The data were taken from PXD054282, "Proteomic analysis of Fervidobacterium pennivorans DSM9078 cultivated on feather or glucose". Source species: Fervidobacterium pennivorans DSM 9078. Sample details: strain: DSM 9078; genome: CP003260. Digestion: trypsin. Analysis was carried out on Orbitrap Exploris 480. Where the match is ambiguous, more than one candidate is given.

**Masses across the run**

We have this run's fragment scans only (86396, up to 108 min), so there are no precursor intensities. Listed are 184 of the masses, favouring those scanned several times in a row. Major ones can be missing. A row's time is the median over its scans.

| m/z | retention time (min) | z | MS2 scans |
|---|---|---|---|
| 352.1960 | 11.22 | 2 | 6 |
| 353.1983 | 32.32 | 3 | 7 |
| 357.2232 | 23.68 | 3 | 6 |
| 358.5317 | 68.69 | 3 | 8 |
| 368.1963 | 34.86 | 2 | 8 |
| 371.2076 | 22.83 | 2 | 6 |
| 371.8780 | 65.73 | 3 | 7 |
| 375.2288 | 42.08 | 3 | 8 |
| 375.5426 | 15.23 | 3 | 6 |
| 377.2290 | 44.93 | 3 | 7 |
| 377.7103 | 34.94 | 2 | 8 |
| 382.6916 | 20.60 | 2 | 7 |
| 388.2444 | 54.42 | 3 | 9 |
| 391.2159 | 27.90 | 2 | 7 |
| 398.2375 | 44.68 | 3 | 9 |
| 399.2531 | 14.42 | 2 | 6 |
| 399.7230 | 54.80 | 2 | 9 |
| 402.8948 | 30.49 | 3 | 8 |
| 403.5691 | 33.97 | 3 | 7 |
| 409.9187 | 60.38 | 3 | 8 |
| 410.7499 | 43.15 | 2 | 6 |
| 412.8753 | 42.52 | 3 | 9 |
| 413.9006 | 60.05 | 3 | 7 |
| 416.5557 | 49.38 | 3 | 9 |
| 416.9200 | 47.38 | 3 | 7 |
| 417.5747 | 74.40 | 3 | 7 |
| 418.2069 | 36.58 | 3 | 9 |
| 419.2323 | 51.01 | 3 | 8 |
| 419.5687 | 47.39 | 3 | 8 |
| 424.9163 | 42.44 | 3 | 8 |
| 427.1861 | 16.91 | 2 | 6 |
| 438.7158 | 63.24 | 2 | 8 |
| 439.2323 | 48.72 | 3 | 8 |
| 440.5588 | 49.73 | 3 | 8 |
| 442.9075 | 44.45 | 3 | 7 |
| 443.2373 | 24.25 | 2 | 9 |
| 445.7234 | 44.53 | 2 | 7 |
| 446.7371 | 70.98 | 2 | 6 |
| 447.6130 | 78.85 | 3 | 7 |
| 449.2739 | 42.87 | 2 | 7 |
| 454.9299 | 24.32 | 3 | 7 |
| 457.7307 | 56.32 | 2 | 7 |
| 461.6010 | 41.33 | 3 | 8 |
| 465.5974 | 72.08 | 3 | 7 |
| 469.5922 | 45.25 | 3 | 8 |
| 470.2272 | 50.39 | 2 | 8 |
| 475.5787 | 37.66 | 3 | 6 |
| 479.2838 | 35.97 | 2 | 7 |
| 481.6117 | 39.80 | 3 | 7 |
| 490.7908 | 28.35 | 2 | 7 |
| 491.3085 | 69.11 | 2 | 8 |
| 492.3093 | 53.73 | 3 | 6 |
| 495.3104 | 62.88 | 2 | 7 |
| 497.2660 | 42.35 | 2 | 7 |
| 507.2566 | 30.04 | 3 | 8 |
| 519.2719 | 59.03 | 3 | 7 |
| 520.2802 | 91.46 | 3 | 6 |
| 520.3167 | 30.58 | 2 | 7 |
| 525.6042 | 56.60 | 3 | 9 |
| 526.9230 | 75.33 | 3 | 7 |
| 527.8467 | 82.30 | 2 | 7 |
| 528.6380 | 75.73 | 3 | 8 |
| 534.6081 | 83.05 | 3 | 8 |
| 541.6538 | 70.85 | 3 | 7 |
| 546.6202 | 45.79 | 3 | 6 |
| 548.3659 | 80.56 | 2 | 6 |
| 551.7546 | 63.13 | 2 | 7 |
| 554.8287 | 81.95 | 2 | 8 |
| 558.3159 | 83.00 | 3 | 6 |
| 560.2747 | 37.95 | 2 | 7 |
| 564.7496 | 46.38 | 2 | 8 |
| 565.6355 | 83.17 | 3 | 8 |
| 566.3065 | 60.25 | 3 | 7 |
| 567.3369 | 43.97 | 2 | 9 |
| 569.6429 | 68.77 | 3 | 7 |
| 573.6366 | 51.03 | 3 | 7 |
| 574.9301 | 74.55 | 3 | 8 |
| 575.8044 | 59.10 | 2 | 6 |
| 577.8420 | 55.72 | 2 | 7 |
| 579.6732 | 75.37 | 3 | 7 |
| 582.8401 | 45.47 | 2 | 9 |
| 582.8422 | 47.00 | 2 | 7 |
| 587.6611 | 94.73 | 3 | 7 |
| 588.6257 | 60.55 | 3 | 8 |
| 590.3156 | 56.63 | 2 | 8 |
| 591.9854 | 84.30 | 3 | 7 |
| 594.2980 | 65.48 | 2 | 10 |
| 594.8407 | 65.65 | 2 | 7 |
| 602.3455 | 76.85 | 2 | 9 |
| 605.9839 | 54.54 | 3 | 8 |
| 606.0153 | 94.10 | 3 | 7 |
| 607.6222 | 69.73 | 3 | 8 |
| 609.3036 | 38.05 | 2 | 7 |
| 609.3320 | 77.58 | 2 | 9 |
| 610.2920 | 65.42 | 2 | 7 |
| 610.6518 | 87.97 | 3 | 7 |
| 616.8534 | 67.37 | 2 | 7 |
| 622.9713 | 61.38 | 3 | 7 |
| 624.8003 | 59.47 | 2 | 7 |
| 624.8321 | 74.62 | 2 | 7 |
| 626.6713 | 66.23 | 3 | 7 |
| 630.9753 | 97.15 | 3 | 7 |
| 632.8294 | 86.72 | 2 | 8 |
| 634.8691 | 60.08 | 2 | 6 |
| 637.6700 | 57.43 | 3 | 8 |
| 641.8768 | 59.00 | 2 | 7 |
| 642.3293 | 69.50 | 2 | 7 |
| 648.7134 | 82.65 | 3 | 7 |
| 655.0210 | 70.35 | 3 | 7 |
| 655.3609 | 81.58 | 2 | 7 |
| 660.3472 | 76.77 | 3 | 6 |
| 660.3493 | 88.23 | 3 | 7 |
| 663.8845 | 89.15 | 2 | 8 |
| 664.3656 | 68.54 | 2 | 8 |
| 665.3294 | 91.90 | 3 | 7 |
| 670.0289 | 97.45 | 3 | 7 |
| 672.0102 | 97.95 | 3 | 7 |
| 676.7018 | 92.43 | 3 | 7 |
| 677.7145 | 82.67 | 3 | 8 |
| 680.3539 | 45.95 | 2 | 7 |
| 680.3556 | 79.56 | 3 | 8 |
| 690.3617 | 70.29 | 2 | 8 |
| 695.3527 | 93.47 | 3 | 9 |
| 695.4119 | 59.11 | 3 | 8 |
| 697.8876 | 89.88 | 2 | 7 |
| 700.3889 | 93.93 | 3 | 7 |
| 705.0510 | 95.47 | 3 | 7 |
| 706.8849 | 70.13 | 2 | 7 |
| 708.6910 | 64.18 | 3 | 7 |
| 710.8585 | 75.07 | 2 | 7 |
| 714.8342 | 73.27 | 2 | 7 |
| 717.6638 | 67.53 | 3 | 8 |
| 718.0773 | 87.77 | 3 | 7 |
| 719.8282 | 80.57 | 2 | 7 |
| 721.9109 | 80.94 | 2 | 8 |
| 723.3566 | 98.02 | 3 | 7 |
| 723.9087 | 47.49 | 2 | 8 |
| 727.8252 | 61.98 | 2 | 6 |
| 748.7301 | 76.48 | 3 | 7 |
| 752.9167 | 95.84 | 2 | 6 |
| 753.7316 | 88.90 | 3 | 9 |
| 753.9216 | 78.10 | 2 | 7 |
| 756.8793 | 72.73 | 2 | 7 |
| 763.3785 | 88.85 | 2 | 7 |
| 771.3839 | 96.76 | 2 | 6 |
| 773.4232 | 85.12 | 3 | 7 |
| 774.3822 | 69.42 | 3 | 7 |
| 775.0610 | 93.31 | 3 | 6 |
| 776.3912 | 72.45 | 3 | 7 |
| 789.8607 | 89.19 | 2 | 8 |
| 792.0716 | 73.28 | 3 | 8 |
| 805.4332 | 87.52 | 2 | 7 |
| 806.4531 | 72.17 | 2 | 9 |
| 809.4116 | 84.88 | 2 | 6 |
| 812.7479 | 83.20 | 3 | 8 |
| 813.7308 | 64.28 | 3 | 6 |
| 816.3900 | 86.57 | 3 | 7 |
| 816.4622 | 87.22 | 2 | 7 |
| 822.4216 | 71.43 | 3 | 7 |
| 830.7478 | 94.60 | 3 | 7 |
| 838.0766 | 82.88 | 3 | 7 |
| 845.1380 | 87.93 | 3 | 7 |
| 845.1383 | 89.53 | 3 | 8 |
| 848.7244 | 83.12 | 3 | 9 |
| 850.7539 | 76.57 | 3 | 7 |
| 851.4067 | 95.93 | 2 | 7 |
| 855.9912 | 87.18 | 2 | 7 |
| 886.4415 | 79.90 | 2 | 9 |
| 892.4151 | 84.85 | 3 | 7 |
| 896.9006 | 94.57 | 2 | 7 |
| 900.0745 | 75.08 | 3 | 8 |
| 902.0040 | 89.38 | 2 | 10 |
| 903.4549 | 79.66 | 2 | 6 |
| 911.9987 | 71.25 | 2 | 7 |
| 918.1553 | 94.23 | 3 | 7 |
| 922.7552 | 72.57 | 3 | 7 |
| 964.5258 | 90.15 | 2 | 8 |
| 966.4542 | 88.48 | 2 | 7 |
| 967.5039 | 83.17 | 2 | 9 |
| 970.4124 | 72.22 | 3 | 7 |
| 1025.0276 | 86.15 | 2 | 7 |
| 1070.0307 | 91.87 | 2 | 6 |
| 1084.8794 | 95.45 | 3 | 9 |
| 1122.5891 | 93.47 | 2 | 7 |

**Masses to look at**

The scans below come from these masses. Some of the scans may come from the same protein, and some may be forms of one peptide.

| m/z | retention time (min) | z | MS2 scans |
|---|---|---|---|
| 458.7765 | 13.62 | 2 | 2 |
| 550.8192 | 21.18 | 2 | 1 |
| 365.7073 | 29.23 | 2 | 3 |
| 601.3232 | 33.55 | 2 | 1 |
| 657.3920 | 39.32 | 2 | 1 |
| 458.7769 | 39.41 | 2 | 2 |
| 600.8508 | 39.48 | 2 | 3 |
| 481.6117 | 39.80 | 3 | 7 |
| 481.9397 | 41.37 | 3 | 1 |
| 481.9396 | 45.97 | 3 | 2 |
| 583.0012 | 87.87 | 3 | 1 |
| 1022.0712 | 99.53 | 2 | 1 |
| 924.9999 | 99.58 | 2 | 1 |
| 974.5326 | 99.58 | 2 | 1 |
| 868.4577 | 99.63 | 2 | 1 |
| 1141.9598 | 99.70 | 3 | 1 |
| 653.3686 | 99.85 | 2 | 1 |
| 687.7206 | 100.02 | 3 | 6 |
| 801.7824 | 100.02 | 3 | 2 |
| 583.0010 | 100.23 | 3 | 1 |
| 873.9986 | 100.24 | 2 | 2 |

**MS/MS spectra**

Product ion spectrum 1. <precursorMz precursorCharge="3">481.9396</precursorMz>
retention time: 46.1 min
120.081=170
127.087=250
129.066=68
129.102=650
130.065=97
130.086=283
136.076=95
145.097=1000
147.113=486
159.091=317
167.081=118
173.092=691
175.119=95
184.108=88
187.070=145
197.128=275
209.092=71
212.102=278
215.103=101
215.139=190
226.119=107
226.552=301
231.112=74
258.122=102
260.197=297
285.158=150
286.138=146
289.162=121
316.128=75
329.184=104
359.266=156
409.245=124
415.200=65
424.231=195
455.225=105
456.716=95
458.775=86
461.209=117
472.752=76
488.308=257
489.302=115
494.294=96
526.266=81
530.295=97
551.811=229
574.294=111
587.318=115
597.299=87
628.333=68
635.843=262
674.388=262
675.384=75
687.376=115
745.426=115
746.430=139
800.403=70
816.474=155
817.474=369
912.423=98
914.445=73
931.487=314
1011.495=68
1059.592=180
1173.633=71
Best candidate: ELVN[Deamidated]AVAEKTQLK
Conf.: 0.99
From: Bacterial nucleoid DNA-binding protein (Ferpe_0009, H9U9H9)
Ions assigned:
147.113: y1
260.197: y2
489.302: y4
746.430: y6
817.474: y7
409.245: y7++
458.775: y8++
494.294: y9++
551.811: y10++
129.102: y1-H2O
130.086: y1-NH3
215.139: a2
286.138: internal VN[Deamidated]A
329.184: internal AEK

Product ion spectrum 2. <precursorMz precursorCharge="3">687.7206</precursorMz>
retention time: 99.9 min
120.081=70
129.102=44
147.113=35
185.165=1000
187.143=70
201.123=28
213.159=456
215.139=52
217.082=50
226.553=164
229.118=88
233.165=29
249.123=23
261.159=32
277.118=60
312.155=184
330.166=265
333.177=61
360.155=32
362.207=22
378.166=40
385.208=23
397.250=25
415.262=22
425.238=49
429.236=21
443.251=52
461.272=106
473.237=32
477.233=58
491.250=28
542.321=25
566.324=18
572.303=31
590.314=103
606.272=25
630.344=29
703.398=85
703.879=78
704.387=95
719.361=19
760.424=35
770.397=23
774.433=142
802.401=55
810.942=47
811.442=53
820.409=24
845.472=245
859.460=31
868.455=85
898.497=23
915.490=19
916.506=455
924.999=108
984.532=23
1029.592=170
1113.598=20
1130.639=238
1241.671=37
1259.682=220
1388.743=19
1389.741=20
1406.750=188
Best candidate: LVIDTLFETIAAALEKGEK
Conf.: 0.99
From: Bacterial nucleoid DNA-binding protein (Ferpe_0009, H9U9H9)
Ions assigned:
147.113: y1
333.177: y3
461.272: y4
590.314: y5
703.398: y6
774.433: y7
845.472: y8
916.506: y9
1029.592: y10
1130.639: y11
1259.682: y12
630.344: y12++
1406.750: y13
703.879: y13++
760.424: y14++
810.942: y15++
868.455: y16++
924.999: y17++
213.159: b2
542.321: b5
129.102: y1-H2O
572.303: y5-H2O
898.497: y9-H2O
1241.671: y12-H2O
1388.743: y13-H2O
859.460: y16-H2O++
185.165: a2
187.143: internal TL-CO
201.123: internal ID-CO
215.139: internal TL
217.082: internal DT
229.118: internal ID
233.165: internal LF-CO
249.123: internal FE-CO
261.159: internal LF
277.118: internal FE
312.155: internal IDT-H2O
330.166: internal IDT
360.155: internal FET-H2O
362.207: internal TLF
378.166: internal FET
385.208: internal AALE
429.236: internal VIDT
443.251: internal IDTL
477.233: internal DTLF
491.250: internal TLFE
120.081: imm F
811.442: y15++ 13C
1389.741: y13-H2O 13C

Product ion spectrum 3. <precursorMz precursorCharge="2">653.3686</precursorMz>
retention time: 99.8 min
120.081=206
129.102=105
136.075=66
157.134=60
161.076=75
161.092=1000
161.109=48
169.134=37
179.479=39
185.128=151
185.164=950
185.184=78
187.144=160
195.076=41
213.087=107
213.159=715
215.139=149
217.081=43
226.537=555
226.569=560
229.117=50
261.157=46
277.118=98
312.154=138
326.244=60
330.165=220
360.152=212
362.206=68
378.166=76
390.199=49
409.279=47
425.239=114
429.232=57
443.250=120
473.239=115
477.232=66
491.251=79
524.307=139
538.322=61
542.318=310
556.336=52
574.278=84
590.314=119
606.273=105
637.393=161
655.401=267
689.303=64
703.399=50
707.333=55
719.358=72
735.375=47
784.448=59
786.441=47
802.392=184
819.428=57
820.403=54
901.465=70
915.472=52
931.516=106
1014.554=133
Against scan 2, the neutral mass is about 755.42 Da lighter. Recurring here: that scan's b2 and b5. Shifted by that mass: that scan's y9 to 161.092 (y2 here).
Best candidate: LVIDTLFETIAA
Conf.: 0.99
From: Bacterial nucleoid DNA-binding protein (Ferpe_0009, H9U9H9)
Ions assigned:
161.092: y2
213.159: b2
326.244: b3
542.318: b5
655.401: b6
931.516: b8
524.307: b5-H2O
637.393: b6-H2O
1014.554: b9-H2O
185.164: a2
157.134: internal IA-CO
185.128: internal IA
187.144: internal TL-CO
215.139: internal TL
217.081: internal DT
229.117: internal ID
261.157: internal LF
277.118: internal FE
312.154: internal IDT-H2O
330.165: internal IDT
362.206: internal TLF
378.166: internal FET
390.199: internal LFE
429.232: internal VIDT
443.250: internal IDTL
477.232: internal DTLF
491.251: internal TLFE
120.081: imm F

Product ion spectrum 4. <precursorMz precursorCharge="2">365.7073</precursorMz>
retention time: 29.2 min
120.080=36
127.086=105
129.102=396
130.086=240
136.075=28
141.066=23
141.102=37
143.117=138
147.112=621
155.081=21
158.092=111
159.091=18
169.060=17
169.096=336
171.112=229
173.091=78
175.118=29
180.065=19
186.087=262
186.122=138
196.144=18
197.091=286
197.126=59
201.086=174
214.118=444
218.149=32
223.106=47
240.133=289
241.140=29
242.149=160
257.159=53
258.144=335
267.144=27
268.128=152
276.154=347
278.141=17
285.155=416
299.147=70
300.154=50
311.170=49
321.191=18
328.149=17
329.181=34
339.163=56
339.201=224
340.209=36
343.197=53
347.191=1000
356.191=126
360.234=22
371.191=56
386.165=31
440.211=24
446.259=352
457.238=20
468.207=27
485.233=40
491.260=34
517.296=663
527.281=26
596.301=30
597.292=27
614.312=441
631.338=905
Best candidate: VNAVAEK
Conf.: 0.99
From: Bacterial nucleoid DNA-binding protein (Ferpe_0009, H9U9H9)
Ions assigned:
147.112: y1
276.154: y2
347.191: y3
446.259: y4
517.296: y5
631.338: y6
214.118: b2
285.155: b3
129.102: y1-H2O
130.086: y1-NH3
258.144: y2-H2O
329.181: y3-H2O
614.312: y6-NH3
197.091: b2-NH3
267.144: b3-H2O
268.128: b3-NH3
186.122: a2
257.159: a3
143.117: internal AV-CO
158.092: internal NA-CO
171.112: internal AV
173.091: internal AE-CO
186.087: internal NA
201.086: internal AE
242.149: internal AVA
300.154: internal VAE
356.191: internal NAVA
371.191: internal AVAE

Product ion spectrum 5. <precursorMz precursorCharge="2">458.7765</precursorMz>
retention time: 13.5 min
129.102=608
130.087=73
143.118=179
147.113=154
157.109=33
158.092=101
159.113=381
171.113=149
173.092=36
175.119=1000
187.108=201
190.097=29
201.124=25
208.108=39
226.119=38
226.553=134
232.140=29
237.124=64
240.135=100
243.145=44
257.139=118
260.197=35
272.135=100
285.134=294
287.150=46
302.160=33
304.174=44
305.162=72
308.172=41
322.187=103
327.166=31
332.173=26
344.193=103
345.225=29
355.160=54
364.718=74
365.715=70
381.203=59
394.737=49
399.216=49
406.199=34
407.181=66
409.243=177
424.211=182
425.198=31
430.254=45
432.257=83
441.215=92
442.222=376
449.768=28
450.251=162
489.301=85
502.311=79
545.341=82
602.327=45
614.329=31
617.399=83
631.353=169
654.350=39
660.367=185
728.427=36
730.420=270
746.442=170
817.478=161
Compared with scan 1, the neutral mass is about 527.26 Da lighter. The peaks in common include scan 1's y1, y2, y4, y6, y7 and y7++.
Best candidate: VAEKTQLK
Conf.: 0.99
From: Bacterial nucleoid DNA-binding protein (Ferpe_0009, H9U9H9)
Ions assigned:
147.113: y1
260.197: y2
489.301: y4
617.399: y5
746.442: y6
817.478: y7
409.243: y7++
171.113: b2
129.102: y1-H2O
130.087: y1-NH3
728.427: y6-H2O
364.718: y6-H2O++
143.118: a2
449.768: precursor-H2O++

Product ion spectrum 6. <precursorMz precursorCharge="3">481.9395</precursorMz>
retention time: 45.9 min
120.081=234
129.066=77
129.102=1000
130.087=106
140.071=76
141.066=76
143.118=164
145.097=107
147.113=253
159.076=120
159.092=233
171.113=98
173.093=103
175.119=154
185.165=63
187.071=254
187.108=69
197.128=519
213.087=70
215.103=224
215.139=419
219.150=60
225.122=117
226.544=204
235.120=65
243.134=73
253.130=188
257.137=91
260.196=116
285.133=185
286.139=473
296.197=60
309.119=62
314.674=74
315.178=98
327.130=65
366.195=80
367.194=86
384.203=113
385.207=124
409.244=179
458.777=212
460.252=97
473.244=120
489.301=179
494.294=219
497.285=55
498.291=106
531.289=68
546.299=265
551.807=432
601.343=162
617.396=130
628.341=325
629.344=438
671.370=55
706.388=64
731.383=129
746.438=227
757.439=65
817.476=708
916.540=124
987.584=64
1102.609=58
The same precursor as scan 1 and at about the same time. Recurring here: that scan's y2, y4, y6, y7, y7++, y8++, y9++ and y10++.
Best candidate: ELVN[Deamidated]AVAEKTQLK
Conf.: 0.99
From: Bacterial nucleoid DNA-binding protein (Ferpe_0009, H9U9H9)
Ions assigned:
147.113: y1
260.196: y2
489.301: y4
617.396: y5
746.438: y6
817.476: y7
409.244: y7++
916.540: y8
458.777: y8++
987.584: y9
494.294: y9++
1102.609: y10
551.807: y10++
601.343: y11++
243.134: b2
129.102: y1-H2O
130.087: y1-NH3
225.122: b2-H2O
215.139: a2
286.139: internal VN[Deamidated]A
385.207: internal VN[Deamidated]AV

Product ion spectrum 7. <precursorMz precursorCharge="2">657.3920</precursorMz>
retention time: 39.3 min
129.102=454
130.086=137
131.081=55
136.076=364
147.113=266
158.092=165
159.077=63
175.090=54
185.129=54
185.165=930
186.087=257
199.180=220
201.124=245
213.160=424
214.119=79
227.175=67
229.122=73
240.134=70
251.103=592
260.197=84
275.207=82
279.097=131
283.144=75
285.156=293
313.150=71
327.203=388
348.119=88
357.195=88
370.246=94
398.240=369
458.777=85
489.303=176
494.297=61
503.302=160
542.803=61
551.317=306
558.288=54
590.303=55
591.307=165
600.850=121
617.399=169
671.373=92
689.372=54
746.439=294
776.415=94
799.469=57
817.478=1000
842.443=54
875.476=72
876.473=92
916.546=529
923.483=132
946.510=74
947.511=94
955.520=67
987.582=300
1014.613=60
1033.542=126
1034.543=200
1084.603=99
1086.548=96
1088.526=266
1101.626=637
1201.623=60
Compared with scan 5, this peptide measures about 397.23 Da heavier. Recurring here: scan 5's y1, y2, y4, y5, y6 and y7.
Best candidate: LVNAVAEKTQLK
Conf.: 0.99
From: Bacterial nucleoid DNA-binding protein (Ferpe_0009, H9U9H9)
Ions assigned:
147.113: y1
260.197: y2
489.303: y4
617.399: y5
746.439: y6
817.478: y7
916.546: y8
458.777: y8++
987.582: y9
494.297: y9++
1101.626: y10
551.317: y10++
600.850: y11++
213.160: b2
327.203: b3
398.240: b4
129.102: y1-H2O
130.086: y1-NH3
370.246: y3-H2O
799.469: y7-H2O
1084.603: y10-NH3
542.803: y10-NH3++
185.165: a2
158.092: internal NA-CO
186.087: internal NA
214.119: internal VN
285.156: internal VNA

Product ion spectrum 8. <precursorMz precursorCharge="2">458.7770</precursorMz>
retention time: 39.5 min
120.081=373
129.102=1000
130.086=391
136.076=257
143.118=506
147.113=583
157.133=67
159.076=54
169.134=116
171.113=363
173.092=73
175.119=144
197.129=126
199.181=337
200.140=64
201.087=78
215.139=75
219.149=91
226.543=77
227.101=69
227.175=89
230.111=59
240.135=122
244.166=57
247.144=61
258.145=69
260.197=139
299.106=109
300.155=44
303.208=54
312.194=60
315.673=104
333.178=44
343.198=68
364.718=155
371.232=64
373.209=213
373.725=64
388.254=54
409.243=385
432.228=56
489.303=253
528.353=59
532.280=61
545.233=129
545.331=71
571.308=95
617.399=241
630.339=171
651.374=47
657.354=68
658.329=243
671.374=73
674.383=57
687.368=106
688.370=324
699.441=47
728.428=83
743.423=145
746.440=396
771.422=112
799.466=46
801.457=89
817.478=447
Same precursor as scan 5, but 26 min later. Recurring here: that scan's b2, y1, y2, y4, y5, y6, y7 and y7++.
Best candidate: VAEKTQLK
Conf.: 0.99
From: Bacterial nucleoid DNA-binding protein (Ferpe_0009, H9U9H9)
Ions assigned:
147.113: y1
260.197: y2
388.254: y3
489.303: y4
617.399: y5
746.440: y6
373.725: y6++
817.478: y7
409.243: y7++
171.113: b2
300.155: b3
657.354: b6
129.102: y1-H2O
130.086: y1-NH3
371.232: y3-NH3
728.428: y6-H2O
364.718: y6-H2O++
799.466: y7-H2O
143.118: a2
173.092: internal AE-CO
201.087: internal AE
240.135: internal EK-H2O
258.145: internal EK
343.198: internal TQL

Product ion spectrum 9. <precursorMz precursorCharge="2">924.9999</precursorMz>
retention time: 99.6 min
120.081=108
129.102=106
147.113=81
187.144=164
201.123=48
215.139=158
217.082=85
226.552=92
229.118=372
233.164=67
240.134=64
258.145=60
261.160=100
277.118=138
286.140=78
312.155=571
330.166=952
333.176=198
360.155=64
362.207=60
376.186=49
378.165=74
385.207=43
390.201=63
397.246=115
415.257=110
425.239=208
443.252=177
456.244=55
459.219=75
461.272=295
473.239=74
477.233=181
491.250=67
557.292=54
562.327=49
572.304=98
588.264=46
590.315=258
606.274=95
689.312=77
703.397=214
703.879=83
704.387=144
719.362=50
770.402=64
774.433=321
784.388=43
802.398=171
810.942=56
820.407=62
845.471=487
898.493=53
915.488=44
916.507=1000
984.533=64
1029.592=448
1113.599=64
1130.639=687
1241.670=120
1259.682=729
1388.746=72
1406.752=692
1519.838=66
Compared with scan 2, the neutral mass is about 212.15 Da lighter. The peaks in common include scan 2's y7, y8, y9, y10, y11, y13, y13++ and y15++. Moved by the same mass: scan 2's b5 to 330.166 (b3 here).
Best candidate: IDTLFETIAAALEKGEK
Conf.: 0.99
From: Bacterial nucleoid DNA-binding protein (Ferpe_0009, H9U9H9)
Ions assigned:
147.113: y1
333.176: y3
461.272: y4
703.397: y6
774.433: y7
845.471: y8
916.507: y9
1029.592: y10
1130.639: y11
1406.752: y13
703.879: y13++
1519.838: y14
810.942: y15++
229.118: b2
330.166: b3
443.252: b4
590.315: b5
719.362: b6
820.407: b7
1259.682: b12
129.102: y1-H2O
258.145: y2-H2O
898.493: y9-H2O
312.155: b3-H2O
425.239: b4-H2O
572.304: b5-H2O
802.398: b7-H2O
915.488: b8-H2O
1241.670: b12-H2O
201.123: a2
415.257: a4
187.144: internal TL-CO
215.139: internal TL
217.082: internal DT
233.164: internal LF-CO
261.160: internal LF
277.118: internal FE
360.155: internal FET-H2O
362.207: internal TLF
378.165: internal FET
385.207: internal AALE
390.201: internal LFE
477.233: internal DTLF
491.250: internal TLFE
120.081: imm F

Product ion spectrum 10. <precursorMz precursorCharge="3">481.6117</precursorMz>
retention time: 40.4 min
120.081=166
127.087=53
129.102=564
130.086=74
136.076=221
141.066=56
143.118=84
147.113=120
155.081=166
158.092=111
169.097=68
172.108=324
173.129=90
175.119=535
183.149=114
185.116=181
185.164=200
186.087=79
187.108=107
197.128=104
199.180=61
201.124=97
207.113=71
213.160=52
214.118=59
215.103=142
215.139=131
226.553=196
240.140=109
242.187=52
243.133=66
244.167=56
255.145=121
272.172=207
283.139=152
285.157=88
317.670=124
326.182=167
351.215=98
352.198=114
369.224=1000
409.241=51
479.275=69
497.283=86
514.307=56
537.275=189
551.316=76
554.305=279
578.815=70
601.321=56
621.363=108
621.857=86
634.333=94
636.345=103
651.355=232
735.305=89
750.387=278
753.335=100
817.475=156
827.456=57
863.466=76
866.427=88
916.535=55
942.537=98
Against scan 6, the neutral mass is about 0.98 Da lighter. Shared peaks include scan 6's b2, y1, y7, y7++ and y8. Shifted by that mass, divided by the ion's charge: that scan's y10++ to 551.316.
Best candidate: ELVNAVAEKTQLK
Conf.: 0.90
From: Bacterial nucleoid DNA-binding protein (Ferpe_0009, H9U9H9)
Ions assigned:
147.113: y1
817.475: y7
409.241: y7++
916.535: y8
551.316: y10++
243.133: b2
129.102: y1-H2O
130.086: y1-NH3
242.187: y2-H2O
215.139: a2

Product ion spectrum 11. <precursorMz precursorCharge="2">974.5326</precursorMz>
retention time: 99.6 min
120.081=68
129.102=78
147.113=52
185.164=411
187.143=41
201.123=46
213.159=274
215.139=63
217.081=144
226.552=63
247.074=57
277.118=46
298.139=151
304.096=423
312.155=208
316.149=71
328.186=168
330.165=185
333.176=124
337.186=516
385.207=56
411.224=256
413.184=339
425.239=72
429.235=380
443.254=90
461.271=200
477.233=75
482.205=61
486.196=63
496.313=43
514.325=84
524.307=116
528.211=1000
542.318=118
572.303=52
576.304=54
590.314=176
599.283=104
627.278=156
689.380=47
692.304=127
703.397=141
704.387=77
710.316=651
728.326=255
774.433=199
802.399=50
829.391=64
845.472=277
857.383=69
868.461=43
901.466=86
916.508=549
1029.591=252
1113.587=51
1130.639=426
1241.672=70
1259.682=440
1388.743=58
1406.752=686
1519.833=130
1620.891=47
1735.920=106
Relative to scan 9, this peptide measures about 99.07 Da heavier. Recurring here: scan 9's y6, y7, y8, y9, y10, y11, y13 and y14. Moved by the same mass: scan 9's b2 to 328.186 (b3 here), b3 to 429.235 (b4 here), b4 to 542.318 (b5 here), b5 to 689.380 (b6 here).
Best candidate: VIDTLFETIAAALEKGEK
Conf.: 0.99
From: Bacterial nucleoid DNA-binding protein (Ferpe_0009, H9U9H9)
Ions assigned:
147.113: y1
333.176: y3
461.271: y4
590.314: y5
703.397: y6
774.433: y7
845.472: y8
916.508: y9
1029.591: y10
1130.639: y11
1259.682: y12
1406.752: y13
1519.833: y14
1620.891: y15
1735.920: y16
868.461: y16++
213.159: b2
328.186: b3
429.235: b4
542.318: b5
689.380: b6
129.102: y1-H2O
316.149: y3-NH3
572.303: y5-H2O
1241.672: y12-H2O
1388.743: y13-H2O
411.224: b4-H2O
524.307: b5-H2O
185.164: a2
514.325: a5
187.143: internal TL-CO
215.139: internal TL
217.081: internal DT
277.118: internal FE
312.155: internal IDT-H2O
330.165: internal IDT
385.207: internal AALE
477.233: internal DTLF
120.081: imm F

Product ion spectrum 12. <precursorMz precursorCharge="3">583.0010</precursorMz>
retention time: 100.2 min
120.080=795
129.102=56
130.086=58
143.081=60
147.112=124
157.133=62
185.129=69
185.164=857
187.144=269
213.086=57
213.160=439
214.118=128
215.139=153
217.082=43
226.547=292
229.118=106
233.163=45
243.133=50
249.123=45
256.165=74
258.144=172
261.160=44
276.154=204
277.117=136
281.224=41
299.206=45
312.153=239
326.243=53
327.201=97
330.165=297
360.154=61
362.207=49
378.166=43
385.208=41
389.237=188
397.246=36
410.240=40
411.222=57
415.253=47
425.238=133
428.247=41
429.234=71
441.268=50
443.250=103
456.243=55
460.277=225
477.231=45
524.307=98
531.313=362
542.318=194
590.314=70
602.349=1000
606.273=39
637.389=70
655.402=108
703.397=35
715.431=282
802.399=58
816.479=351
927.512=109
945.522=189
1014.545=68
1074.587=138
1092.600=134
Relative to scan 2, the neutral mass is about 314.16 Da lighter. The peaks in common include scan 2's b2, b5 and y1. Shifted by that mass: that scan's y5 to 276.154 (y2 here), y6 to 389.237 (y3 here), y7 to 460.277 (y4 here), y8 to 531.313 (y5 here), y9 to 602.349 (y6 here).
Best candidate: LVIDTLFETIAAALEK
Conf.: 0.99
From: Bacterial nucleoid DNA-binding protein (Ferpe_0009, H9U9H9)
Ions assigned:
147.112: y1
276.154: y2
389.237: y3
460.277: y4
531.313: y5
602.349: y6
715.431: y7
816.479: y8
945.522: y9
1092.600: y10
213.160: b2
326.243: b3
441.268: b4
542.318: b5
655.402: b6
129.102: y1-H2O
130.086: y1-NH3
258.144: y2-H2O
443.250: y4-NH3
927.512: y9-H2O
1074.587: y10-H2O
524.307: b5-H2O
637.389: b6-H2O
1014.545: b9-H2O
185.164: a2
143.081: internal AA
157.133: internal IA-CO
185.129: internal IA
187.144: internal TL-CO
214.118: internal AAA
215.139: internal TL
217.082: internal DT
229.118: internal ID
233.163: internal LF-CO
243.133: internal LE
249.123: internal FE-CO
256.165: internal IAA
261.160: internal LF
277.117: internal FE
312.153: internal IDT-H2O
327.201: internal IAAA
330.165: internal IDT
360.154: internal FET-H2O
362.207: internal TLF
378.166: internal FET
385.208: internal AALE
429.234: internal VIDT
477.231: internal DTLF
120.080: imm F

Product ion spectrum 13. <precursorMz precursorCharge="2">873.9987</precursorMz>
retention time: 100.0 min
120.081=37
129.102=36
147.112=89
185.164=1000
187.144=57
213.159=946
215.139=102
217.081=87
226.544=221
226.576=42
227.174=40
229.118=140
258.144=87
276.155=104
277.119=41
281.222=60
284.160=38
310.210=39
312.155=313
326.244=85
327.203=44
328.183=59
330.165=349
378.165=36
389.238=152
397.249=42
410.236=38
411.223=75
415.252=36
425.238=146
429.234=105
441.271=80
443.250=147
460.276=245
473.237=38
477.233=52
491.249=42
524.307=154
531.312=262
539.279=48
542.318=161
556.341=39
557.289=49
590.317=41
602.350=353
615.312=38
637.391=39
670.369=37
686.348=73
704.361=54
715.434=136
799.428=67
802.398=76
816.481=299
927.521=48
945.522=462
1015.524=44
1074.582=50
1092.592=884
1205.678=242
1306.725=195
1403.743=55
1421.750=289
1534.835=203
The same neutral mass as scan 12, at another charge and at about the same time. Recurring here: that scan's y3, y4, y5, y6, y7, y8, y9 and y10.
Best candidate: LVIDTLFETIAAALEK
Conf.: 0.99
From: Bacterial nucleoid DNA-binding protein (Ferpe_0009, H9U9H9)
Ions assigned:
147.112: y1
276.155: y2
389.238: y3
460.276: y4
531.312: y5
602.350: y6
715.434: y7
816.481: y8
945.522: y9
1092.592: y10
1205.678: y11
1306.725: y12
1421.750: y13
1534.835: y14
213.159: b2
326.244: b3
441.271: b4
542.318: b5
129.102: y1-H2O
258.144: y2-H2O
443.250: y4-NH3
927.521: y9-H2O
1074.582: y10-H2O
1403.743: y13-H2O
524.307: b5-H2O
637.391: b6-H2O
185.164: a2
187.144: internal TL-CO
215.139: internal TL
217.081: internal DT
229.118: internal ID
277.119: internal FE
312.155: internal IDT-H2O
327.203: internal IAAA
330.165: internal IDT
378.165: internal FET
429.234: internal VIDT
477.233: internal DTLF
491.249: internal TLFE
120.081: imm F

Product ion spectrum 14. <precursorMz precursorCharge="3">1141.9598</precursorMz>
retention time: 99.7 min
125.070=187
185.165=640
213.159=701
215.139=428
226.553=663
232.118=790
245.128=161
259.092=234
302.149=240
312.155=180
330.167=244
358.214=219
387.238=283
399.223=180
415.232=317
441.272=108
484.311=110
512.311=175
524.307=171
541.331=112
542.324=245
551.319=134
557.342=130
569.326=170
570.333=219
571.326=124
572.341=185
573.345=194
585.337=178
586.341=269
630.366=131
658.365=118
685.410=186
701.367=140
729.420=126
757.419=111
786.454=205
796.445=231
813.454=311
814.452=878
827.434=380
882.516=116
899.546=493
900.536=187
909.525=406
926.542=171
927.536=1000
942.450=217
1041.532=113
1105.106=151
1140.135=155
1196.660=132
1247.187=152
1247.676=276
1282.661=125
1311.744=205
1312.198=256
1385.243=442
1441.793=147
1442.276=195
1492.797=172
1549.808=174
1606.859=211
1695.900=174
Against scan 2, the neutral mass is about 1362.72 Da heavier. Recurring here: that scan's b2 and b5. Moved by the same mass, divided by the ion's charge: that scan's y3 to 1695.900 (y15 here), y13++ to 1385.243 (y25++ here), y14++ to 1441.793 (y26++ here), y16++ to 1549.808 (y28++ here).
Best candidate: LVIDTLFETIAAALEKGEKVQLVDFGTFEVK
Conf.: 0.90
From: Bacterial nucleoid DNA-binding protein (Ferpe_0009, H9U9H9)
Ions assigned:
827.434: y7
942.450: y8
1041.532: y9
1282.661: y11
1695.900: y15
1140.135: y21++
1196.660: y22++
1247.187: y23++
1385.243: y25++
1441.793: y26++
1549.808: y28++
213.159: b2
441.272: b4
542.324: b5
1492.797: y13-NH3
524.307: b5-H2O
185.165: a2
312.155: internal IDT-H2O
330.167: internal IDT

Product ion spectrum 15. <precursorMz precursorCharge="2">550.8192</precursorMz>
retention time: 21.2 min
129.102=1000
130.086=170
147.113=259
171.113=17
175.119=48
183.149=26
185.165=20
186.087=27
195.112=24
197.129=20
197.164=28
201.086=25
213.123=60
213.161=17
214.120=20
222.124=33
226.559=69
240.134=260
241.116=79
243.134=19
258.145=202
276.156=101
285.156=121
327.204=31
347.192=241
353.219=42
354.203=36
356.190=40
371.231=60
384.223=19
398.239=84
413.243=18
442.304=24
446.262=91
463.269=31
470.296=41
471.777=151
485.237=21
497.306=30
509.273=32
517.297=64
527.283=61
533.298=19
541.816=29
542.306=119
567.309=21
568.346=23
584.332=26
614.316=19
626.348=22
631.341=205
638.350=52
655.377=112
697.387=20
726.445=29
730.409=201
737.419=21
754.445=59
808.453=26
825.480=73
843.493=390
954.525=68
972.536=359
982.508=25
Compared with scan 4, this peptide measures about 370.22 Da heavier. Shared peaks include that scan's y1, y2, y3, y4, y5 and y6. Moved by the same mass: that scan's b3 to 655.377 (b6 here).
Best candidate: KELVNAVAEK
Conf.: 0.99
From: Bacterial nucleoid DNA-binding protein (Ferpe_0009, H9U9H9)
Ions assigned:
147.113: y1
276.156: y2
347.192: y3
446.262: y4
517.297: y5
631.341: y6
730.409: y7
843.493: y8
972.536: y9
258.145: b2
371.231: b3
470.296: b4
655.377: b6
754.445: b7
825.480: b8
413.243: b8++
954.525: b9
129.102: y1-H2O
130.086: y1-NH3
614.316: y6-NH3
240.134: b2-H2O
241.116: b2-NH3
353.219: b3-H2O
354.203: b3-NH3
567.309: b5-NH3
638.350: b6-NH3
737.419: b7-NH3
808.453: b8-NH3
442.304: a4
726.445: a7
541.816: precursor-H2O++
542.306: precursor-NH3++
171.113: internal AV
185.165: internal LV-CO
186.087: internal NA
201.086: internal AE
213.161: internal LV
214.120: internal VN
243.134: internal EL
285.156: internal VNA
327.204: internal LVN
356.190: internal NAVA
384.223: internal VNAV
398.239: internal LVNA

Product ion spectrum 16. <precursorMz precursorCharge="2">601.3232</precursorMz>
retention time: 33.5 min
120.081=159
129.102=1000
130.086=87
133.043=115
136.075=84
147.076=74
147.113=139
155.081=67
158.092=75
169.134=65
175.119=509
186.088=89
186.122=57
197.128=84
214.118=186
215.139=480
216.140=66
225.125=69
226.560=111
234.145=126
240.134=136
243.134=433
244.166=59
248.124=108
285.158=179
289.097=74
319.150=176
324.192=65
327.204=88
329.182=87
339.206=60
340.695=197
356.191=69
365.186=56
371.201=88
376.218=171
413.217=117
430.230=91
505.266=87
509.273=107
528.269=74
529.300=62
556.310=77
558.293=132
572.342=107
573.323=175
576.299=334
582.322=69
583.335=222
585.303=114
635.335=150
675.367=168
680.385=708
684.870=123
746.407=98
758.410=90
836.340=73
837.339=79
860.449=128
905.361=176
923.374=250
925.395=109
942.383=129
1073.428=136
Compared with scan 10, the neutral mass is about 241.18 Da lighter. The peaks in common include scan 10's b2. Moved by the same mass: that scan's y7 to 576.299 (y5 here), y8 to 675.367 (y6 here).
Best candidate: ELVNAVAEKTQ
Conf.: 0.99
From: Bacterial nucleoid DNA-binding protein (Ferpe_0009, H9U9H9)
Ions assigned:
147.076: y1
248.124: y2
376.218: y3
505.266: y4
576.299: y5
675.367: y6
746.407: y7
860.449: y8
243.134: b2
558.293: y5-H2O
329.182: y6-H2O++
225.125: b2-H2O
324.192: b3-H2O
509.273: b5-H2O
215.139: a2
285.158: internal VNA
327.204: internal LVN
356.191: internal NAVA
430.230: internal AEKT
216.140: a2 13C

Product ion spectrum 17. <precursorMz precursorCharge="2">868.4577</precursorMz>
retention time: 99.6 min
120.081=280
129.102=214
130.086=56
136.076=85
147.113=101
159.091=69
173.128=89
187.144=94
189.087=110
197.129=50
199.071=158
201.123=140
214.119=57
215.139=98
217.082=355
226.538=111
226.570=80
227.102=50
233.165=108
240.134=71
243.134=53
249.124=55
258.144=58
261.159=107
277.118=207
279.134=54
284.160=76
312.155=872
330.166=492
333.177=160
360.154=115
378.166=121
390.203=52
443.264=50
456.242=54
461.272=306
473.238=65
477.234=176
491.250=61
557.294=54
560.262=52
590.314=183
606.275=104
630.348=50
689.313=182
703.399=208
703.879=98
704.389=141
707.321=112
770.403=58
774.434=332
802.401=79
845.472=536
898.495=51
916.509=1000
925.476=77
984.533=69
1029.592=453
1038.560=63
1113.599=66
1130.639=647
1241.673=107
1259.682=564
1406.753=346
Relative to scan 9, this peptide measures about 113.08 Da lighter. Shared peaks include scan 9's y6, y7, y8, y9, y10, y11, y13 and y13++. Shifted by that mass: that scan's b3 to 217.082 (b2 here), b4 to 330.166 (b3 here), b5 to 477.234 (b4 here), b6 to 606.275 (b5 here), b7 to 707.321 (b6 here).
Best candidate: DTLFETIAAALEKGEK
Conf.: 0.99
From: Bacterial nucleoid DNA-binding protein (Ferpe_0009, H9U9H9)
Ions assigned:
147.113: y1
333.177: y3
461.272: y4
590.314: y5
703.399: y6
774.434: y7
845.472: y8
916.509: y9
1029.592: y10
1130.639: y11
1259.682: y12
630.348: y12++
1406.753: y13
703.879: y13++
217.082: b2
330.166: b3
477.234: b4
606.275: b5
707.321: b6
129.102: y1-H2O
130.086: y1-NH3
258.144: y2-H2O
443.264: y4-H2O
898.495: y9-H2O
1241.673: y12-H2O
199.071: b2-H2O
312.155: b3-H2O
689.313: b6-H2O
802.401: b7-H2O
189.087: a2
187.144: internal TL-CO
197.129: internal TL-H2O
214.119: internal AAA
215.139: internal TL
233.165: internal LF-CO
243.134: internal LE
249.124: internal FE-CO
261.159: internal LF
277.118: internal FE
360.154: internal FET-H2O
378.166: internal FET
390.203: internal LFE
491.250: internal TLFE
120.081: imm F

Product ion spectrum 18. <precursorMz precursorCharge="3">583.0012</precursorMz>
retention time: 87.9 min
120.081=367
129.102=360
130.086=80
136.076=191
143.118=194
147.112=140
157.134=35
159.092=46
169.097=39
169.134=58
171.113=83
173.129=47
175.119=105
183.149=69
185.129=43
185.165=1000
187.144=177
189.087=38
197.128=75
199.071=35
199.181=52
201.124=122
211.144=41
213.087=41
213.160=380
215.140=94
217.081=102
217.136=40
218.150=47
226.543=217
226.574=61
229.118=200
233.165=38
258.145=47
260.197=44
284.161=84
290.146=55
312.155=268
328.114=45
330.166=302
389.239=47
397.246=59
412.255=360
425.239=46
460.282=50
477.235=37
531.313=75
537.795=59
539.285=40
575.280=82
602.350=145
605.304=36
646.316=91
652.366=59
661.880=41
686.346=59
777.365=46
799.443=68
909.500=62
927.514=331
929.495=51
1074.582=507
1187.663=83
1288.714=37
Same precursor as scan 12, but 12 min earlier. The peaks in common include that scan's b2, y1, y3, y5 and y6.
Best candidate: LVIDTLFETIAAALEK
Conf.: 0.90
From: Bacterial nucleoid DNA-binding protein (Ferpe_0009, H9U9H9)
Ions assigned:
147.112: y1
389.239: y3
531.313: y5
602.350: y6
213.160: b2
129.102: y1-H2O
130.086: y1-NH3
258.145: y2-H2O
927.514: y9-H2O
1074.582: y10-H2O
537.795: y10-H2O++
1187.663: y11-H2O
1288.714: y12-H2O
185.165: a2
157.134: internal IA-CO
185.129: internal IA
187.144: internal TL-CO
189.087: internal DT-CO
197.128: internal TL-H2O
199.071: internal DT-H2O
201.124: internal ID-CO
215.140: internal TL
217.081: internal DT
229.118: internal ID
312.155: internal IDT-H2O
330.166: internal IDT
477.235: internal DTLF
120.081: imm F

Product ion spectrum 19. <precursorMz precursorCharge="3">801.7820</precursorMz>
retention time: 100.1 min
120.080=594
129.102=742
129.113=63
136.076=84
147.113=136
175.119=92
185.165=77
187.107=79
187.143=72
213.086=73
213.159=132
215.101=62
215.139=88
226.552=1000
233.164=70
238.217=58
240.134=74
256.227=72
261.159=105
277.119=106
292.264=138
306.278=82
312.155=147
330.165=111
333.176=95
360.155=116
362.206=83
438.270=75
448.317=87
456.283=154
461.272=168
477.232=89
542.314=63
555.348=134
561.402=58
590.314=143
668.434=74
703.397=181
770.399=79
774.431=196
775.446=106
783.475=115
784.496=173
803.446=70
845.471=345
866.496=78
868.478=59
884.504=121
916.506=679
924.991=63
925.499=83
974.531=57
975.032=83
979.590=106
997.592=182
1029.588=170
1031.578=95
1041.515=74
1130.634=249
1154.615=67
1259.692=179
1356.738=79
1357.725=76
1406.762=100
Relative to scan 2, the neutral mass is about 342.18 Da heavier. Recurring here: that scan's y7, y8, y9, y10, y11, y12, y13 and y17++. Shifted by that mass: scan 2's b2 to 555.348 (b5 here), b5 to 884.504 (b8 here).
Best candidate: DVKLVIDTLFETIAAALEKGEK
Conf.: 0.99
From: Bacterial nucleoid DNA-binding protein (Ferpe_0009, H9U9H9)
Ions assigned:
147.113: y1
333.176: y3
461.272: y4
590.314: y5
703.397: y6
774.431: y7
845.471: y8
916.506: y9
1029.588: y10
1130.634: y11
1259.692: y12
1406.762: y13
924.991: y17++
974.531: y18++
215.101: b2
456.283: b4
555.348: b5
668.434: b6
884.504: b8
997.592: b9
129.102: y1-H2O
438.270: b4-H2O
866.496: b8-H2O
979.590: b9-H2O
1356.738: b12-H2O
1357.725: b12-NH3
187.107: a2
185.165: internal LV-CO
187.143: internal TL-CO
213.159: internal LV
215.139: internal TL
233.164: internal LF-CO
261.159: internal LF
277.119: internal FE
312.155: internal IDT-H2O
330.165: internal IDT
362.206: internal TLF
477.232: internal DTLF
120.080: imm F
925.499: y17++ 13C
975.032: y18++ 13C

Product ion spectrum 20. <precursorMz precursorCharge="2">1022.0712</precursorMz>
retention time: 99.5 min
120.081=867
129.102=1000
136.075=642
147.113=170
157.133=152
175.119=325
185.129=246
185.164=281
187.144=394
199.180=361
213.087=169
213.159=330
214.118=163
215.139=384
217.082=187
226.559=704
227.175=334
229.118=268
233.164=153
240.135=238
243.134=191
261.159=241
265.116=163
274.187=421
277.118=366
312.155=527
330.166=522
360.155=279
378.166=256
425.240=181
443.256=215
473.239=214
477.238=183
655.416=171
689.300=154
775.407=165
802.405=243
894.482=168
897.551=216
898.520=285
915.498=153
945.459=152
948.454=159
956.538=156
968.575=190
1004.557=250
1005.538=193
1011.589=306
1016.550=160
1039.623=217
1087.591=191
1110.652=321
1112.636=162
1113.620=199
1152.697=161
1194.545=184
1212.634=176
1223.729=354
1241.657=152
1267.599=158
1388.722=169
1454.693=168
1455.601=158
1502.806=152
Best candidate: LVIDTLFETIAAALEKGE[Dehydrated]K
Conf.: 0.30
Not ruled out: anything else - 0.70
From: Bacterial nucleoid DNA-binding protein (Ferpe_0009, H9U9H9), if the peptide is right
Ions assigned:
147.113: y1
443.256: y4
1011.589: y10
1112.636: y11
1241.657: y12
1388.722: y13
213.159: b2
129.102: y1-H2O
240.135: y2-H2O
956.538: y18-H2O++
185.164: a2
120.081: imm F

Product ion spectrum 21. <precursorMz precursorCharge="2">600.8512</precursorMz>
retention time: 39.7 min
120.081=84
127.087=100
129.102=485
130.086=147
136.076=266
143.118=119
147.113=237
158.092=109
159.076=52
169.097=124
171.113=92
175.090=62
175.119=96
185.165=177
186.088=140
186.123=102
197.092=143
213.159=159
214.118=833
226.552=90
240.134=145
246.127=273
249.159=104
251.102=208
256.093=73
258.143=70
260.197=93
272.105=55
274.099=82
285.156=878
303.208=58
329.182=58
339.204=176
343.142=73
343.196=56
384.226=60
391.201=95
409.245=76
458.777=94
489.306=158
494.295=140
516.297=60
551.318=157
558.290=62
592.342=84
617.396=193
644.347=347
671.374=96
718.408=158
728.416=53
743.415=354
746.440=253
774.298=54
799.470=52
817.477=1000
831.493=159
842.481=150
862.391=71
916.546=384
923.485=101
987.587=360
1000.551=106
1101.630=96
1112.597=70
Compared with scan 7, this peptide measures about 113.08 Da lighter. The peaks in common include that scan's y6, y7, y8, y8++, y9, y9++, y10 and y10++. Moved by the same mass: scan 7's b3 to 214.118 (b2 here), b4 to 285.156 (b3 here).
Best candidate: VNAVAEKTQLK
Conf.: 0.99
From: Bacterial nucleoid DNA-binding protein (Ferpe_0009, H9U9H9)
Ions assigned:
147.113: y1
260.197: y2
489.306: y4
617.396: y5
746.440: y6
817.477: y7
409.245: y7++
916.546: y8
458.777: y8++
987.587: y9
494.295: y9++
1101.630: y10
551.318: y10++
214.118: b2
285.156: b3
384.226: b4
129.102: y1-H2O
130.086: y1-NH3
799.470: y7-H2O
197.092: b2-NH3
186.123: a2
592.342: precursor-NH3++
143.118: internal AV-CO
158.092: internal NA-CO
171.113: internal AV
186.088: internal NA
240.134: internal EK-H2O
258.143: internal EK
329.182: internal AEK
343.196: internal TQL

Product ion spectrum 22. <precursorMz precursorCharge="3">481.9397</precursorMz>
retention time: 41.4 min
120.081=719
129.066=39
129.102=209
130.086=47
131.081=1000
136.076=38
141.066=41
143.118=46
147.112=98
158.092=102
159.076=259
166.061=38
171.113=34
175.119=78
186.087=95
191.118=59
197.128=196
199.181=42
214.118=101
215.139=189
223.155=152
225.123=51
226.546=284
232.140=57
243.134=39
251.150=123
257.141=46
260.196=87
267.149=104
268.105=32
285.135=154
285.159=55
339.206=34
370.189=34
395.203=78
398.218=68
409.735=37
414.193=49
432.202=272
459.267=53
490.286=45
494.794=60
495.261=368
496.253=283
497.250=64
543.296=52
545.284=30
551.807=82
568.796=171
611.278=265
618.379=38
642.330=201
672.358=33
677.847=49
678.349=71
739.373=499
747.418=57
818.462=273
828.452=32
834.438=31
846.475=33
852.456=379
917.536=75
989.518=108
Same precursor as scan 1, but 5 min earlier. A modification may sit on another residue here, which would move the fragments between the two sites. The peaks in common include scan 1's y1, y2 and y10++.
Best candidate: ELVNAVAEKTQ[Deamidated]LK
Conf.: 0.95
From: Bacterial nucleoid DNA-binding protein (Ferpe_0009, H9U9H9)
Ions assigned:
147.112: y1
260.196: y2
490.286: y4
618.379: y5
747.418: y6
818.462: y7
409.735: y7++
917.536: y8
459.267: y8++
494.794: y9++
551.807: y10++
243.134: b2
129.102: y1-H2O
130.086: y1-NH3
543.296: y10-NH3++
225.123: b2-H2O
215.139: a2

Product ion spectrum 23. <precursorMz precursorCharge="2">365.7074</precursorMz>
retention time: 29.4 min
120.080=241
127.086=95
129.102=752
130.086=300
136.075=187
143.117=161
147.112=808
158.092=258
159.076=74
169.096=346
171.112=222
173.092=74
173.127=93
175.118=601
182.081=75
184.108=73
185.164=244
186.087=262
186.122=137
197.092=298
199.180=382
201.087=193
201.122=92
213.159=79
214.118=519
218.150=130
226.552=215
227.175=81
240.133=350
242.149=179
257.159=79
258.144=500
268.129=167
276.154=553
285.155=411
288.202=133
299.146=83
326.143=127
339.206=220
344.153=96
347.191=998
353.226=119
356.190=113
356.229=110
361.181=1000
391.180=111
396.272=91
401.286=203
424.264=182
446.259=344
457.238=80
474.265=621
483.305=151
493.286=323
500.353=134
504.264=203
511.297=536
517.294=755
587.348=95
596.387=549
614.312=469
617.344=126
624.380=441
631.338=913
The same precursor as scan 4 and at about the same time. Recurring here: that scan's b2, b3, y1, y2, y3, y4, y5 and y6.
Best candidate: VNAVAEK
Conf.: 0.99
From: Bacterial nucleoid DNA-binding protein (Ferpe_0009, H9U9H9)
Ions assigned:
147.112: y1
276.154: y2
347.191: y3
446.259: y4
517.294: y5
631.338: y6
214.118: b2
285.155: b3
129.102: y1-H2O
130.086: y1-NH3
258.144: y2-H2O
614.312: y6-NH3
197.092: b2-NH3
268.129: b3-NH3
186.122: a2
257.159: a3
242.149: internal AVA
356.190: internal NAVA

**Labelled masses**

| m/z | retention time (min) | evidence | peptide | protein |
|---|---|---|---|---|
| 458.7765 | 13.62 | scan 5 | VAEKTQLK | Bacterial nucleoid DNA-binding protein (H9U9H9) |
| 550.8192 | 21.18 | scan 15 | KELVNAVAEK | Bacterial nucleoid DNA-binding protein (H9U9H9) |
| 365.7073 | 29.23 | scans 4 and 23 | VNAVAEK | Bacterial nucleoid DNA-binding protein (H9U9H9) |
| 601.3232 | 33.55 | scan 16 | ELVNAVAEKTQ | Bacterial nucleoid DNA-binding protein (H9U9H9) |
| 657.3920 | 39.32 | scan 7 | LVNAVAEKTQLK | Bacterial nucleoid DNA-binding protein (H9U9H9) |
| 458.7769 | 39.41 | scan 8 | VAEKTQLK | Bacterial nucleoid DNA-binding protein (H9U9H9) |
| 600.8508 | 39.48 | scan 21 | VNAVAEKTQLK | Bacterial nucleoid DNA-binding protein (H9U9H9) |
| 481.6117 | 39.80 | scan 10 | ELVNAVAEKTQLK | Bacterial nucleoid DNA-binding protein (H9U9H9) |
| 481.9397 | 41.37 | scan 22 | ELVNAVAEKTQ[Deamidated]LK | Bacterial nucleoid DNA-binding protein (H9U9H9) |
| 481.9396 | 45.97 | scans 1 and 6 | ELVN[Deamidated]AVAEKTQLK | Bacterial nucleoid DNA-binding protein (H9U9H9) |
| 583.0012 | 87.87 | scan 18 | LVIDTLFETIAAALEK | Bacterial nucleoid DNA-binding protein (H9U9H9) |
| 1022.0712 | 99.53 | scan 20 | LVIDTLFETIAAALEKGE[Dehydrated]K (only a guess) | Bacterial nucleoid DNA-binding protein (H9U9H9), if the peptide is right |
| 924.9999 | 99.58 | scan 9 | IDTLFETIAAALEKGEK | Bacterial nucleoid DNA-binding protein (H9U9H9) |
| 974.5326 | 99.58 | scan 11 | VIDTLFETIAAALEKGEK | Bacterial nucleoid DNA-binding protein (H9U9H9) |
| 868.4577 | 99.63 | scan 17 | DTLFETIAAALEKGEK | Bacterial nucleoid DNA-binding protein (H9U9H9) |
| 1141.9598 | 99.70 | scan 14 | LVIDTLFETIAAALEKGEKVQLVDFGTFEVK | Bacterial nucleoid DNA-binding protein (H9U9H9) |
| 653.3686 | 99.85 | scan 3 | LVIDTLFETIAA | Bacterial nucleoid DNA-binding protein (H9U9H9) |
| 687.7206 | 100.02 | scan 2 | LVIDTLFETIAAALEKGEK | Bacterial nucleoid DNA-binding protein (H9U9H9) |
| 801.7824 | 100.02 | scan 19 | DVKLVIDTLFETIAAALEKGEK | Bacterial nucleoid DNA-binding protein (H9U9H9) |
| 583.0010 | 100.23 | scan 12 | LVIDTLFETIAAALEK | Bacterial nucleoid DNA-binding protein (H9U9H9) |
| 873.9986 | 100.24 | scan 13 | LVIDTLFETIAAALEK | Bacterial nucleoid DNA-binding protein (H9U9H9) |

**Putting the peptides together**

- Scans 1, 2, 3, 4, 5, 6, 7, 8, 9, 10, 11, 12, 13, 14, 15, 16, 17, 18, 19, 21, 22 and 23: 15 peptides of Bacterial nucleoid DNA-binding protein (Ferpe_0009, H9U9H9). These scans cover residues 4-17 and 20-53 of its 91 residues. Scan 20 may belong here too.